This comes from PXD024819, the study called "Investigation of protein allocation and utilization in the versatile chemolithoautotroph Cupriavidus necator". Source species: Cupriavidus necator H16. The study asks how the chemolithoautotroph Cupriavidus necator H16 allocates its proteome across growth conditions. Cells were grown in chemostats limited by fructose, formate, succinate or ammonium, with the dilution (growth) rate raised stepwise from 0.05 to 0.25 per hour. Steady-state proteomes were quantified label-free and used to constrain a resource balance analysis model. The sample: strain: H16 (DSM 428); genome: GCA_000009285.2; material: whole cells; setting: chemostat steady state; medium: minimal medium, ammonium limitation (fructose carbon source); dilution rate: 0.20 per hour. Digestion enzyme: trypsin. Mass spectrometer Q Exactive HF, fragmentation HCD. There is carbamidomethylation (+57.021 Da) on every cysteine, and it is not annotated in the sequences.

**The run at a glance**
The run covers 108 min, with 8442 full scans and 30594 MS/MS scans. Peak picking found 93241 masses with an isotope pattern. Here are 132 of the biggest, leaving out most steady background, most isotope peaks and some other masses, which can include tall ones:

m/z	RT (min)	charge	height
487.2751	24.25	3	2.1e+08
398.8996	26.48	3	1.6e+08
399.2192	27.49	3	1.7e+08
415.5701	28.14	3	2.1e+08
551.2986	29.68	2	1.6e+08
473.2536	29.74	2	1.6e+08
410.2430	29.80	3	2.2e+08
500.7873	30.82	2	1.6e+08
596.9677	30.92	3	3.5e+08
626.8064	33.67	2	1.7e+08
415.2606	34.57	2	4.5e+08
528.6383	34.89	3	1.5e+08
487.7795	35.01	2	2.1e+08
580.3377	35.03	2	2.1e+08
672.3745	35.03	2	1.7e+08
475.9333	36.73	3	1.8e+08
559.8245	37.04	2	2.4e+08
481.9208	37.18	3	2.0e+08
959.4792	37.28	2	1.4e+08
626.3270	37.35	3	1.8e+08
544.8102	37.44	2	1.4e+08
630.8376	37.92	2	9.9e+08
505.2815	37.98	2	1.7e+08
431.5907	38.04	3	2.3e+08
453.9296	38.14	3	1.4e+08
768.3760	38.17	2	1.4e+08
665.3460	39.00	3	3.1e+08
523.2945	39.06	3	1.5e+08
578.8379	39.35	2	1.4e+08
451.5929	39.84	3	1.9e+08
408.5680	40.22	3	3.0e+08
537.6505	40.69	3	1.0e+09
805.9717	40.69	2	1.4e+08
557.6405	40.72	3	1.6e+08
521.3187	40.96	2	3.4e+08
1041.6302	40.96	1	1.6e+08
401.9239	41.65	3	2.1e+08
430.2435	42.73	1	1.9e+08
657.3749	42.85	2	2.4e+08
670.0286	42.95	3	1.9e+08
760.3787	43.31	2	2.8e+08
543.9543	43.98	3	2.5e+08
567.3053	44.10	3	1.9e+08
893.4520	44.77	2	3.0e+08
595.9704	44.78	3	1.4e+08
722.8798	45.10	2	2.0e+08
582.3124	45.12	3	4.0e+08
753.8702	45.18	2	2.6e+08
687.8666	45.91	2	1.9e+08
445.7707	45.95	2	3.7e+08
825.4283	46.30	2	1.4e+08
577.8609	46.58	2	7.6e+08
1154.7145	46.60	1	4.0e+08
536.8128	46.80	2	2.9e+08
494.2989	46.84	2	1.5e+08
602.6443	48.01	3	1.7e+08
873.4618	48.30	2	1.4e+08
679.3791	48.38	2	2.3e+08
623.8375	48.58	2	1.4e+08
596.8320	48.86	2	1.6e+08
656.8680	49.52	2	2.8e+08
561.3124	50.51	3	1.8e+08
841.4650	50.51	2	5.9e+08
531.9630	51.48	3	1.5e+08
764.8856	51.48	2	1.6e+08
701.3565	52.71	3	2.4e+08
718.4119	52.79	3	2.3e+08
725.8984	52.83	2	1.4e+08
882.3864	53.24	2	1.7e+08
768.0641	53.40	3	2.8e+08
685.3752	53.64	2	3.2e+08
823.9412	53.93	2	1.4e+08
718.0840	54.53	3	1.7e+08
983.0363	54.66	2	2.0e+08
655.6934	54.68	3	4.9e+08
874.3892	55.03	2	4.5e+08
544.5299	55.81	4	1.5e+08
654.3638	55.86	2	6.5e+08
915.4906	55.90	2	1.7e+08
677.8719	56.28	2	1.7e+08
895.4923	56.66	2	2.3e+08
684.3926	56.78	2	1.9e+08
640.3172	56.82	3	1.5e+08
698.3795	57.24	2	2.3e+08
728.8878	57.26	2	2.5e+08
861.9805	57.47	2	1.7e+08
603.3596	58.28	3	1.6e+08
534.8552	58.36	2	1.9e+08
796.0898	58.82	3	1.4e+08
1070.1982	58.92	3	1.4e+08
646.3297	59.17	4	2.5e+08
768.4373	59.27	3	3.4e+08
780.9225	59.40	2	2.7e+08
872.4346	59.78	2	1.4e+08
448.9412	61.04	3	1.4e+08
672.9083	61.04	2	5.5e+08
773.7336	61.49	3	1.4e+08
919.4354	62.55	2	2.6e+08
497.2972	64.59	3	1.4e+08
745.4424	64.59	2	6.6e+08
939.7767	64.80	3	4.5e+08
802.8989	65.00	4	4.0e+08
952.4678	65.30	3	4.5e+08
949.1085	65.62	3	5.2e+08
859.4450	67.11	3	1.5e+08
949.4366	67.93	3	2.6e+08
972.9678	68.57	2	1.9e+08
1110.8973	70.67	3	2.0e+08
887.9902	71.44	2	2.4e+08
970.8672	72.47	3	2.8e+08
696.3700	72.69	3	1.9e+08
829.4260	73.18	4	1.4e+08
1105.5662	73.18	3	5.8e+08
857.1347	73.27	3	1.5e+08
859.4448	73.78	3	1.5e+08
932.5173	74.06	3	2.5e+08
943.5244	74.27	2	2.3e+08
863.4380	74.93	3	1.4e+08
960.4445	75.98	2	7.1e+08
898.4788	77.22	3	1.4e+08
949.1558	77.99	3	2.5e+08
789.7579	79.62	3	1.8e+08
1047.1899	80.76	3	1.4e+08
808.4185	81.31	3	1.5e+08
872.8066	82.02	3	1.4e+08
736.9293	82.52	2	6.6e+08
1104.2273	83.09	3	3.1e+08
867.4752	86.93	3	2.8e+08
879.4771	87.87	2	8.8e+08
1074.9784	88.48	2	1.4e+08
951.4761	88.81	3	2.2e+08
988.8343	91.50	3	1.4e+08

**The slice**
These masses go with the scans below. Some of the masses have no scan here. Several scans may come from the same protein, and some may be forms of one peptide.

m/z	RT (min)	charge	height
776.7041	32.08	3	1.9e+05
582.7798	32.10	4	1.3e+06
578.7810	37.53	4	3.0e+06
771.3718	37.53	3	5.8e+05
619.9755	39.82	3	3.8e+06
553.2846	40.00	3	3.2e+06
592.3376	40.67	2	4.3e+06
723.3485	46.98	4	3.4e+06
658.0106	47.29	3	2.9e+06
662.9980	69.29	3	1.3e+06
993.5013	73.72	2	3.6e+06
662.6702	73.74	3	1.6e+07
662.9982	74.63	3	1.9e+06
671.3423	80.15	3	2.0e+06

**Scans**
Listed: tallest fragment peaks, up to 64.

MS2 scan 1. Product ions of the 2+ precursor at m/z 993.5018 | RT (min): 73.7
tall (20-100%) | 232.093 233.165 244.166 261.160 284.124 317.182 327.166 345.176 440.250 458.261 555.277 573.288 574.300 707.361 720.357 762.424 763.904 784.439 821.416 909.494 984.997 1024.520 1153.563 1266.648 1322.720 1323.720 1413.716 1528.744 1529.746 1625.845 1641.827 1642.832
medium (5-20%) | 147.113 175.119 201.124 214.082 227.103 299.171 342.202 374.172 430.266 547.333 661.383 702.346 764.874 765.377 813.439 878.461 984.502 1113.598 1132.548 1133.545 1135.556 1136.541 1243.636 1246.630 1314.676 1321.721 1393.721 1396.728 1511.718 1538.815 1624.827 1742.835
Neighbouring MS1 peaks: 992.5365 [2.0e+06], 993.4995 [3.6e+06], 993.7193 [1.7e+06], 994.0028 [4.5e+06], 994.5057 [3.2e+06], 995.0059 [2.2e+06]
ID: SGSLLDFIEDFTNRFPK, probability 0.99
Protein: NADH-quinone oxidoreductase subunit D (nuoD, Q0KCS7)
Peaks accounted for:
- y1, 147.113
- y2, 244.166
- y4, 547.333
- y5, 661.383
- y6, 762.424
- y7, 909.494
- y8, 1024.520
- y9, 1153.563
- y10, 1266.648
- y11, 1413.716
- y11++, 707.361
- y12, 1528.744
- y12++, 764.874
- y13, 1641.827
- y13++, 821.416
- b3, 232.093
- b4, 345.176
- b5, 458.261
- b6, 573.288
- b7, 720.357
- b15, 1742.835
- y9-H2O, 1135.556
- y9-NH3, 1136.541
- y12-NH3, 1511.718
- b3-H2O, 214.082
- b4-H2O, 327.166
- b5-H2O, 440.250
- b6-H2O, 555.277
- b7-H2O, 702.346
- a4, 317.182
- a5, 430.266
- parent-H2O++, 984.502
- parent-NH3++, 984.997
- internal SL, 201.124
- internal FI-CO, 233.165
- internal FI, 261.160
- internal LLD, 342.202
- y12++ isotope, 765.377
- y12 isotope, 1529.746
- y13 isotope, 1642.832

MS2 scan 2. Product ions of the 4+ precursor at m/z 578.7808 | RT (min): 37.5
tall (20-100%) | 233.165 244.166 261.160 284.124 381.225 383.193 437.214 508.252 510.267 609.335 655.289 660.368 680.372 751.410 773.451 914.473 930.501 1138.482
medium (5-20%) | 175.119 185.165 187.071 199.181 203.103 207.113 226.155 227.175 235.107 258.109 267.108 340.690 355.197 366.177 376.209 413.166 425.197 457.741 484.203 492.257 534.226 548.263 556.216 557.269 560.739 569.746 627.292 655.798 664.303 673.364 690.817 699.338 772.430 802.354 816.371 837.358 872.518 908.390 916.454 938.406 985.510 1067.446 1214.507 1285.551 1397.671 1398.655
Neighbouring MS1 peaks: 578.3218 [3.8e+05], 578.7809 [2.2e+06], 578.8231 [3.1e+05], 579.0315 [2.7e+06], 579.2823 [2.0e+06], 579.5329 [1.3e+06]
ID: LFTEGMHVPEGEAYAAVEHPK, probability 0.99
Protein: NADH-quinone oxidoreductase subunit D (nuoD, Q0KCS7)
Peaks accounted for:
- y2, 244.166
- y3, 381.225
- y4, 510.267
- y5, 609.335
- y6, 680.372
- y6++, 340.690
- y7, 751.410
- y7++, 376.209
- y8, 914.473
- y8++, 457.741
- y9, 985.510
- y13, 1397.671
- y13++, 699.338
- b2, 261.160
- b7, 816.371
- b12++, 664.303
- y2-H2O, 226.155
- y4-H2O, 492.257
- b13-H2O++, 690.817
- a2, 233.165
- internal EG, 187.071
- internal AY-CO, 207.113
- internal AY, 235.107
- internal GEA, 258.109
- internal EH, 267.108
- internal PEG, 284.124
- internal VEH, 366.177
- internal VPEG, 383.193
- internal PEGE, 413.166
- internal GMHV, 425.197
- internal AVEH, 437.214
- internal PEGEA, 484.203

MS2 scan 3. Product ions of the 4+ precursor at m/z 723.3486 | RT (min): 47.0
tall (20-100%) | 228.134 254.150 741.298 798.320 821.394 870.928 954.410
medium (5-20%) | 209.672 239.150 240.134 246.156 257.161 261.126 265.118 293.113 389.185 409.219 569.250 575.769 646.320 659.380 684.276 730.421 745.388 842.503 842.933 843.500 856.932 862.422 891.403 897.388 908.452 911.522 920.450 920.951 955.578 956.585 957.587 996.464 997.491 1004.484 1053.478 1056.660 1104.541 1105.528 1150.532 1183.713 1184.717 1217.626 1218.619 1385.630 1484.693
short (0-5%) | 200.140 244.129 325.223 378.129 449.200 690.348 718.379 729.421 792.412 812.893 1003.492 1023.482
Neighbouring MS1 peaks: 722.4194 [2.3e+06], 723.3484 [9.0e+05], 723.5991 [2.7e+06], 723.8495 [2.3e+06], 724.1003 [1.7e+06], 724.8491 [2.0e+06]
ID: KQPYEVYDKLDFDVPVGVGGDCYAR, probability 0.99
Protein: NADH-quinone oxidoreductase subunit D (nuoD, Q0KCS7)
Peaks accounted for:
- y2, 246.156
- y3, 409.219
- y4, 569.250
- y5, 684.276
- y6, 741.298
- y7, 798.320
- y8, 897.388
- y8++, 449.200
- y9, 954.410
- y10, 1053.478
- y11, 1150.532
- y11++, 575.769
- b2, 257.161
- b5, 646.320
- b6, 745.388
- b7, 908.452
- b8, 1023.482
- b11++, 690.348
- b13++, 821.394
- b14++, 870.928
- b17++, 997.491
- b2-H2O, 239.150
- b2-NH3, 240.134
- b14-NH3++, 862.422
- internal DK, 244.129
- internal PVG, 254.150
- internal YE-CO, 265.118
- internal YE, 293.113
- internal DFD, 378.129

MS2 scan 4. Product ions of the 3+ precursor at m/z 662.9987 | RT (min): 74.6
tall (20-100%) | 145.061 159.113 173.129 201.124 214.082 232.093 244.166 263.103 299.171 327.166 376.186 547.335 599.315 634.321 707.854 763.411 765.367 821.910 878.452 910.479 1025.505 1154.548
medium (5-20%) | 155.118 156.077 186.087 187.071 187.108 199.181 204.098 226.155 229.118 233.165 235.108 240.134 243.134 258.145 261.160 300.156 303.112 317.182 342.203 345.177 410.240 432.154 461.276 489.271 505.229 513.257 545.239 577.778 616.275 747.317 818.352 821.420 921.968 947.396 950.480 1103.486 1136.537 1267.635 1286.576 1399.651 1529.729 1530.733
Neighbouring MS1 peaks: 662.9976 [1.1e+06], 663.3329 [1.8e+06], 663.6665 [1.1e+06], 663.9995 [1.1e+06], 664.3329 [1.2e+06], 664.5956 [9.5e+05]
Relative to scan 1, this peptide measures about 0.99 Da heavier. The peaks in common include that scan's b3, b4, y2 and y4. Shifted by that mass: that scan's y6 to 763.411, y7 to 910.479, y8 to 1025.505, y9 to 1154.548, y10 to 1267.635.
ID: SGSLLDFIEDFTN(deam)RFPK, probability 0.98
Protein: NADH-quinone oxidoreductase subunit D (nuoD, Q0KCS7)
Peaks accounted for:
- y2, 244.166
- y4, 547.335
- y6, 763.411
- y7, 910.479
- y8, 1025.505
- y8++, 513.257
- y9, 1154.548
- y9++, 577.778
- y10, 1267.635
- y10++, 634.321
- y11++, 707.854
- y12, 1529.729
- y12++, 765.367
- y13++, 821.910
- y14++, 878.452
- y15++, 921.968
- y16++, 950.480
- b2, 145.061
- b3, 232.093
- b4, 345.177
- y2-H2O, 226.155
- y9-H2O, 1136.537
- b3-H2O, 214.082
- b4-H2O, 327.166
- a3, 204.098
- a4, 317.182
- internal SL-CO, 173.129
- internal SL, 201.124
- internal LD, 229.118
- internal FI-CO, 233.165
- internal DF-CO, 235.108
- internal GSL-H2O, 240.134
- internal IE, 243.134
- internal GSL, 258.145
- internal FI, 261.160
- internal DF, 263.103
- internal LLD, 342.203
- internal LDF, 376.186
- internal LLDF, 489.271
- internal DFIE, 505.229
- y12 isotope, 1530.733

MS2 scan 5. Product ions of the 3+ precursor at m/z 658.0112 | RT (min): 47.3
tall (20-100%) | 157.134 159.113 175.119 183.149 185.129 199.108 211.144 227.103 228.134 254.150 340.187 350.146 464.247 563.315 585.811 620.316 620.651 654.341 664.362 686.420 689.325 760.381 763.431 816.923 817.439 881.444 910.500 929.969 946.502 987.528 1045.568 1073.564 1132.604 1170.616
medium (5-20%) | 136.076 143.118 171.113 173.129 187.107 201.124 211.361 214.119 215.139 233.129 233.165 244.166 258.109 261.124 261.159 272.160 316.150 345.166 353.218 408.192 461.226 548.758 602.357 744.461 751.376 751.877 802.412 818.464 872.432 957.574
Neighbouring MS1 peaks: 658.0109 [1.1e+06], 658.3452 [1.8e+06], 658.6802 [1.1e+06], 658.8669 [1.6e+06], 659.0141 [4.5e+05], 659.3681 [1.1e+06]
ID: LPEIPDHPYFVTVTTSR, probability 0.99
Protein: LysM peptidoglycan-binding domain-containing protein (H16_A2463, Q0K8W9)
Peaks accounted for:
- y1, 175.119
- y4, 464.247
- y5, 563.315
- y6, 664.362
- y7, 763.431
- y8, 910.500
- y9, 1073.564
- y10, 1170.616
- y10++, 585.811
- y11++, 654.341
- y13++, 760.381
- y14++, 816.923
- y15++, 881.444
- y16++, 929.969
- y16+++, 620.316
- b2, 211.144
- b3, 340.187
- b7, 802.412
- y13-H2O++, 751.376
- y15-H2O++, 872.432
- a2, 183.149
- internal VT-CO, 173.129
- internal PE-CO, 199.108
- internal VT, 201.124
- internal PE, 227.103
- internal PY-CO, 233.129
- internal PY, 261.124
- internal PDH, 350.146
- internal PYF, 408.192
- internal PEIPDH, 689.325
- imm Y, 136.076
- y16+++ isotope, 620.651
- y13-H2O++ isotope, 751.877
Looks chimeric with: AISVEMPTTLVR [z=2] - b2 185.129, b3 272.160, y6 686.420, y8 946.502, y9 1045.568, y10 1132.604

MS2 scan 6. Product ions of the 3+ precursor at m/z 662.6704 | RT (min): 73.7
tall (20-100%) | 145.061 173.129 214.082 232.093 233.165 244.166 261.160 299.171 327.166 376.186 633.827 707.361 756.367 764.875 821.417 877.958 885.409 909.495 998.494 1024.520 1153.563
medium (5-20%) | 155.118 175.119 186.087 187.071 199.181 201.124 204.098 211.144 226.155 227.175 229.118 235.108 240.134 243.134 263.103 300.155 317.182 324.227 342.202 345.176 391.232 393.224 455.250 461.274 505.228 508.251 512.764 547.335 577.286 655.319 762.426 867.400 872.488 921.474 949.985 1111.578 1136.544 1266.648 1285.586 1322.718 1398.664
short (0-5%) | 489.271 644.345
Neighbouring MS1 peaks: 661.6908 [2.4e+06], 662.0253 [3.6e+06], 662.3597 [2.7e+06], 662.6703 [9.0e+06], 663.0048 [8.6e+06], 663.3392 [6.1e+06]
Same neutral mass as scan 1, at another charge and at about the same time. The peaks in common include scan 1's y6, y7, y8, y9, y10, y11++, y12++ and y13++.
ID: SGSLLDFIEDFTNRFPK, probability 0.99
Protein: NADH-quinone oxidoreductase subunit D (nuoD, Q0KCS7)
Peaks accounted for:
- y2, 244.166
- y3, 391.232
- y4, 547.335
- y6, 762.426
- y7, 909.495
- y7++, 455.250
- y8, 1024.520
- y8++, 512.764
- y9, 1153.563
- y9++, 577.286
- y10, 1266.648
- y10++, 633.827
- y11++, 707.361
- y12++, 764.875
- y13++, 821.417
- y14++, 877.958
- y15++, 921.474
- y16++, 949.985
- b2, 145.061
- b3, 232.093
- b4, 345.176
- y2-H2O, 226.155
- y5-NH3, 644.345
- y9-NH3, 1136.544
- y12-NH3++, 756.367
- b3-H2O, 214.082
- b4-H2O, 327.166
- a3, 204.098
- a4, 317.182
- internal SL-CO, 173.129
- internal LL-CO, 199.181
- internal SL, 201.124
- internal LL, 227.175
- internal LD, 229.118
- internal DF-CO, 235.108
- internal IE, 243.134
- internal DF, 263.103
- internal LLD, 342.202
- internal LDF, 376.186
- internal LLDF, 489.271
- internal DFIE, 505.228
Looks chimeric with: LFVSGSAPLLLETFDAFR [z=3] - y1 175.119, b2 261.160, y3 393.224, y4 508.251, y5 655.319, b9 872.488, y7 885.409, y8 998.494, y9 1111.578

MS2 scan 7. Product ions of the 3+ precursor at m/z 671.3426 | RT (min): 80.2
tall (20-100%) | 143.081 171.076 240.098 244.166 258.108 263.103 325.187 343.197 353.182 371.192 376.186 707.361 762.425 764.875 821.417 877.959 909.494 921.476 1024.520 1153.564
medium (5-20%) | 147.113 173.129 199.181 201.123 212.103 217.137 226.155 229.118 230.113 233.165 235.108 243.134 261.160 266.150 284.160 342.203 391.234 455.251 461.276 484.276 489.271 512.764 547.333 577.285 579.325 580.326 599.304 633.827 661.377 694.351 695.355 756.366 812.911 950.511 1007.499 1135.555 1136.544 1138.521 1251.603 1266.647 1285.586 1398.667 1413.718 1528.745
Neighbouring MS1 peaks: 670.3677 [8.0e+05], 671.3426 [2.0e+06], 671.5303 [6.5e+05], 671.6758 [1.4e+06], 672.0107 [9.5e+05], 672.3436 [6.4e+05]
Compared with scan 6, the neutral mass is about 26.02 Da heavier. Shared peaks include that scan's y9++, y10, y10++, y11++, y12++, y13++, y14++ and y15++. Moved by the same mass: scan 6's b2 to 171.076, b3 to 258.108, b4 to 371.192.
ID: (+26)-SGSLLDFIEDFTNRFPK, probability 0.80
Protein: NADH-quinone oxidoreductase subunit D (nuoD, Q0KCS7), if the peptide is right
Peaks accounted for:
- y1, 147.113
- y2, 244.166
- y3, 391.234
- y4, 547.333
- y5, 661.377
- y6, 762.425
- y7, 909.494
- y7++, 455.251
- y8, 1024.520
- y8++, 512.764
- y9, 1153.564
- y9++, 577.285
- y10, 1266.647
- y10++, 633.827
- y11, 1413.718
- y11++, 707.361
- y12, 1528.745
- y12++, 764.875
- y13++, 821.417
- y14++, 877.959
- y15++, 921.476
- b2, 171.076
- b3, 258.108
- b4, 371.192
- b5, 484.276
- b6, 599.304
- y2-H2O, 226.155
- y8-NH3, 1007.499
- y9-H2O, 1135.555
- y9-NH3, 1136.544
- y12-NH3++, 756.366
- y13-NH3++, 812.911
- b3-H2O, 240.098
- b4-H2O, 353.182
- a2, 143.081
- a3, 230.113
- a4, 343.197
- internal SL-CO, 173.129
- internal SL, 201.123
- internal LD, 229.118
- internal FI-CO, 233.165
- internal DF-CO, 235.108
- internal IE, 243.134
- internal FI, 261.160
- internal DF, 263.103
- internal LLD, 342.203
- internal LDF, 376.186
- internal LLDF, 489.271

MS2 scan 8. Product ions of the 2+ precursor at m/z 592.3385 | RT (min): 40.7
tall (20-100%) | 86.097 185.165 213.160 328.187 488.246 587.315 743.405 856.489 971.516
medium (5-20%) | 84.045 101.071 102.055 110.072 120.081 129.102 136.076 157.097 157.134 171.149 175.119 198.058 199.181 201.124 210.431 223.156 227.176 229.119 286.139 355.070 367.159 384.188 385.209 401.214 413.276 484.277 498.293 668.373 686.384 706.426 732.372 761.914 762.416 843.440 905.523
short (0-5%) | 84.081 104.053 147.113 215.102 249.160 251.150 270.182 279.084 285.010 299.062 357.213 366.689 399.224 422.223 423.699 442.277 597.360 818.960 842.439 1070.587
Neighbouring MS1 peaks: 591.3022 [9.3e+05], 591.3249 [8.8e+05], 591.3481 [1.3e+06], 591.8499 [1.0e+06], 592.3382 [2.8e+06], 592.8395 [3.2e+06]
ID: LVDIGVVSPER, probability 0.99
Protein: NADH-quinone oxidoreductase subunit D (nuoD, Q0KCS7)
Peaks accounted for:
- y1, 175.119
- y3, 401.214
- y4, 488.246
- y5, 587.315
- y6, 686.384
- y7, 743.405
- y8, 856.489
- y9, 971.516
- y10, 1070.587
- b2, 213.160
- b3, 328.187
- b5, 498.293
- b6, 597.360
- y3-NH3, 384.188
- y6-H2O, 668.373
- a2, 185.165
- internal GV-CO, 129.102
- internal GV, 157.097
- internal DI-CO, 201.124
- internal VD, 215.102
- internal DI, 229.119
- internal IGV, 270.182
- internal DIG, 286.139
- internal VDIG, 385.209
- imm E-H2O, 84.045
- imm L/I, 86.097
- imm E, 102.055

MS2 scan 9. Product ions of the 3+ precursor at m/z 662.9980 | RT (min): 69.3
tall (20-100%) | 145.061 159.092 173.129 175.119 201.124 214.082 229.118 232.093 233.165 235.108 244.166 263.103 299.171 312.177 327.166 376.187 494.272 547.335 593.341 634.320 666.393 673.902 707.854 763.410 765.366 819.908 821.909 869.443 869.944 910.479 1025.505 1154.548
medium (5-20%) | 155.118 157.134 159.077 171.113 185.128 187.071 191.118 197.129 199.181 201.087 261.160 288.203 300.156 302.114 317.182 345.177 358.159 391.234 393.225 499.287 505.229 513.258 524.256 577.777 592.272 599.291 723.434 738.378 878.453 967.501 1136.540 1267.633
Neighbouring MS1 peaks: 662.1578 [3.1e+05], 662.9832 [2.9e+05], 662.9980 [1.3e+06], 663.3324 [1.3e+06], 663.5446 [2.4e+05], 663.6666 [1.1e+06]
The same precursor as scan 4, but 5 min earlier. Recurring here: that scan's y9, y9++, y10, y10++, y11++, y12++, y13++ and y14++.
ID: SGSLLDFIEDFTN(deam)RFPK, probability 0.99
Protein: NADH-quinone oxidoreductase subunit D (nuoD, Q0KCS7)
Peaks accounted for:
- y2, 244.166
- y3, 391.234
- y4, 547.335
- y6, 763.410
- y7, 910.479
- y8, 1025.505
- y8++, 513.258
- y9, 1154.548
- y9++, 577.777
- y10, 1267.633
- y10++, 634.320
- y11++, 707.854
- y12++, 765.366
- y13++, 821.909
- y14++, 878.453
- b2, 145.061
- b3, 232.093
- b4, 345.177
- y9-H2O, 1136.540
- y14-H2O++, 869.443
- y14-NH3++, 869.944
- b3-H2O, 214.082
- b4-H2O, 327.166
- a4, 317.182
- internal SL-CO, 173.129
- internal SL, 201.124
- internal LD, 229.118
- internal FI-CO, 233.165
- internal DF-CO, 235.108
- internal FI, 261.160
- internal DF, 263.103
- internal IED, 358.159
- internal LDF, 376.187
- internal DFIE, 505.229

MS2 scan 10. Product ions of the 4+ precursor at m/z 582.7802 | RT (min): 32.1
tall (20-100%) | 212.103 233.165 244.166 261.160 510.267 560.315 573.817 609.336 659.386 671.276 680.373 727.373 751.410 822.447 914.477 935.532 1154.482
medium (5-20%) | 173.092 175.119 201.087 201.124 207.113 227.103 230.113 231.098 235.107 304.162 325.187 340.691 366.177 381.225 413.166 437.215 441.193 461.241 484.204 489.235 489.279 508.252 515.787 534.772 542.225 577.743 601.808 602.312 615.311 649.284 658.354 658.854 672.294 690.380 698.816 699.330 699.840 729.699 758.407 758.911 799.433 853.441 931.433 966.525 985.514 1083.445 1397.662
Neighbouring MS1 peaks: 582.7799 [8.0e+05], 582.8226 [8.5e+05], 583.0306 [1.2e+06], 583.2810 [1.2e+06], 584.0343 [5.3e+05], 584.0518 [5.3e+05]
Compared with scan 2, this peptide measures about 16.00 Da heavier. Shared peaks include scan 2's y4, y5, y6, y6++, y7, y8, y9 and y13. Moved by the same mass, divided by the ion's charge: that scan's b12++ to 672.294.
ID: LFTEGM(ox)HVPEGEAYAAVEHPK, probability 0.99
Protein: NADH-quinone oxidoreductase subunit D (nuoD, Q0KCS7)
Peaks accounted for:
- y2, 244.166
- y3, 381.225
- y4, 510.267
- y5, 609.336
- y6, 680.373
- y6++, 340.691
- y7, 751.410
- y8, 914.477
- y9, 985.514
- y13, 1397.662
- b2, 261.160
- b8, 931.433
- b12++, 672.294
- b13-H2O++, 698.816
- a2, 233.165
- internal VEH, 366.177
- internal PEGE, 413.166
- internal AVEH, 437.215
- internal GM(ox)HV, 441.193
- internal PEGEA, 484.204

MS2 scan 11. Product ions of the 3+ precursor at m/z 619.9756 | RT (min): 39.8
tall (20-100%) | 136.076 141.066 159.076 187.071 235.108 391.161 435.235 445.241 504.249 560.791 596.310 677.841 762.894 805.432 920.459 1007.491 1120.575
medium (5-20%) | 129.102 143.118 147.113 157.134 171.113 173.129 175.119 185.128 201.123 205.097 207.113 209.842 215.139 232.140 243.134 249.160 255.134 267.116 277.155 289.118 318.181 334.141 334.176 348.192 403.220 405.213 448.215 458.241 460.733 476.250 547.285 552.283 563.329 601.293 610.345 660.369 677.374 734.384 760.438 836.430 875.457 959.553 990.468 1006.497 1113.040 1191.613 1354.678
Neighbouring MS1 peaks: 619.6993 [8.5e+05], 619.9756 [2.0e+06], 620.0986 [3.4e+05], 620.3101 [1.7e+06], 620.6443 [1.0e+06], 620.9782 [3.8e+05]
ID: GEFGIYAISDGANKPYR, probability 0.99
Protein: NADH-quinone oxidoreductase subunit D (nuoD, Q0KCS7)
Peaks accounted for:
- y1, 175.119
- y3, 435.235
- y4, 563.329
- y5, 677.374
- y7, 805.432
- y7++, 403.220
- y8, 920.459
- y8++, 460.733
- y9, 1007.491
- y10, 1120.575
- y10++, 560.791
- y11, 1191.613
- y11++, 596.310
- y12, 1354.678
- y12++, 677.841
- y13++, 734.384
- y14++, 762.894
- y15++, 836.430
- b2, 187.071
- b3, 334.141
- b4, 391.161
- b5, 504.249
- y9-NH3, 990.468
- y10-NH3++, 552.283
- a2, 159.076
- a5, 476.250
- internal GI-CO, 143.118
- internal AI-CO, 157.134
- internal GI, 171.113
- internal IS-CO, 173.129
- internal AI, 185.128
- internal IS, 201.123
- internal FG, 205.097
- internal YA-CO, 207.113
- internal YA, 235.108
- internal IY-CO, 249.160
- internal IY, 277.155
- internal FGI, 318.181
- internal GIY, 334.176
- internal IYA, 348.192
- internal GIYA, 405.213
- imm Y, 136.076

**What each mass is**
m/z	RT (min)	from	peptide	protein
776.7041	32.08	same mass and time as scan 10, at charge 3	LFTEGM(ox)HVPEGEAYAAVEHPK	nuoD
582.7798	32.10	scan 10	LFTEGM(ox)HVPEGEAYAAVEHPK	nuoD
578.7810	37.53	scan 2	LFTEGMHVPEGEAYAAVEHPK	nuoD
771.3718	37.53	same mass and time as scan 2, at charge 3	LFTEGMHVPEGEAYAAVEHPK	nuoD
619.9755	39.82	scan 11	GEFGIYAISDGANKPYR	nuoD
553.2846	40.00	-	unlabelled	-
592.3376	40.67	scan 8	LVDIGVVSPER	nuoD
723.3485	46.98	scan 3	KQPYEVYDKLDFDVPVGVGGDCYAR	nuoD
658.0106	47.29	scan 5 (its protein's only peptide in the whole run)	LPEIPDHPYFVTVTTSR	LysM peptidoglycan-binding domain-containing protein (Q0K8W9) (rests on one peptide)
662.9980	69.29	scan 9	SGSLLDFIEDFTN(deam)RFPK	nuoD
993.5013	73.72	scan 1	SGSLLDFIEDFTNRFPK	nuoD
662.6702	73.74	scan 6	SGSLLDFIEDFTNRFPK	nuoD
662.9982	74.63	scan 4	SGSLLDFIEDFTN(deam)RFPK	nuoD
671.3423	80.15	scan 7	(+26)-SGSLLDFIEDFTNRFPK (uncertain)	nuoD, if the peptide is right

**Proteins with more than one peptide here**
- Scans 1, 2, 3, 4, 6, 8, 9, 10 and 11: 5 peptides of NADH-quinone oxidoreductase subunit D (nuoD, Q0KCS7). These scans cover residues 189-205, 224-234, 257-281 and 338-375 of its 417 residues. Scan 7 may belong here too.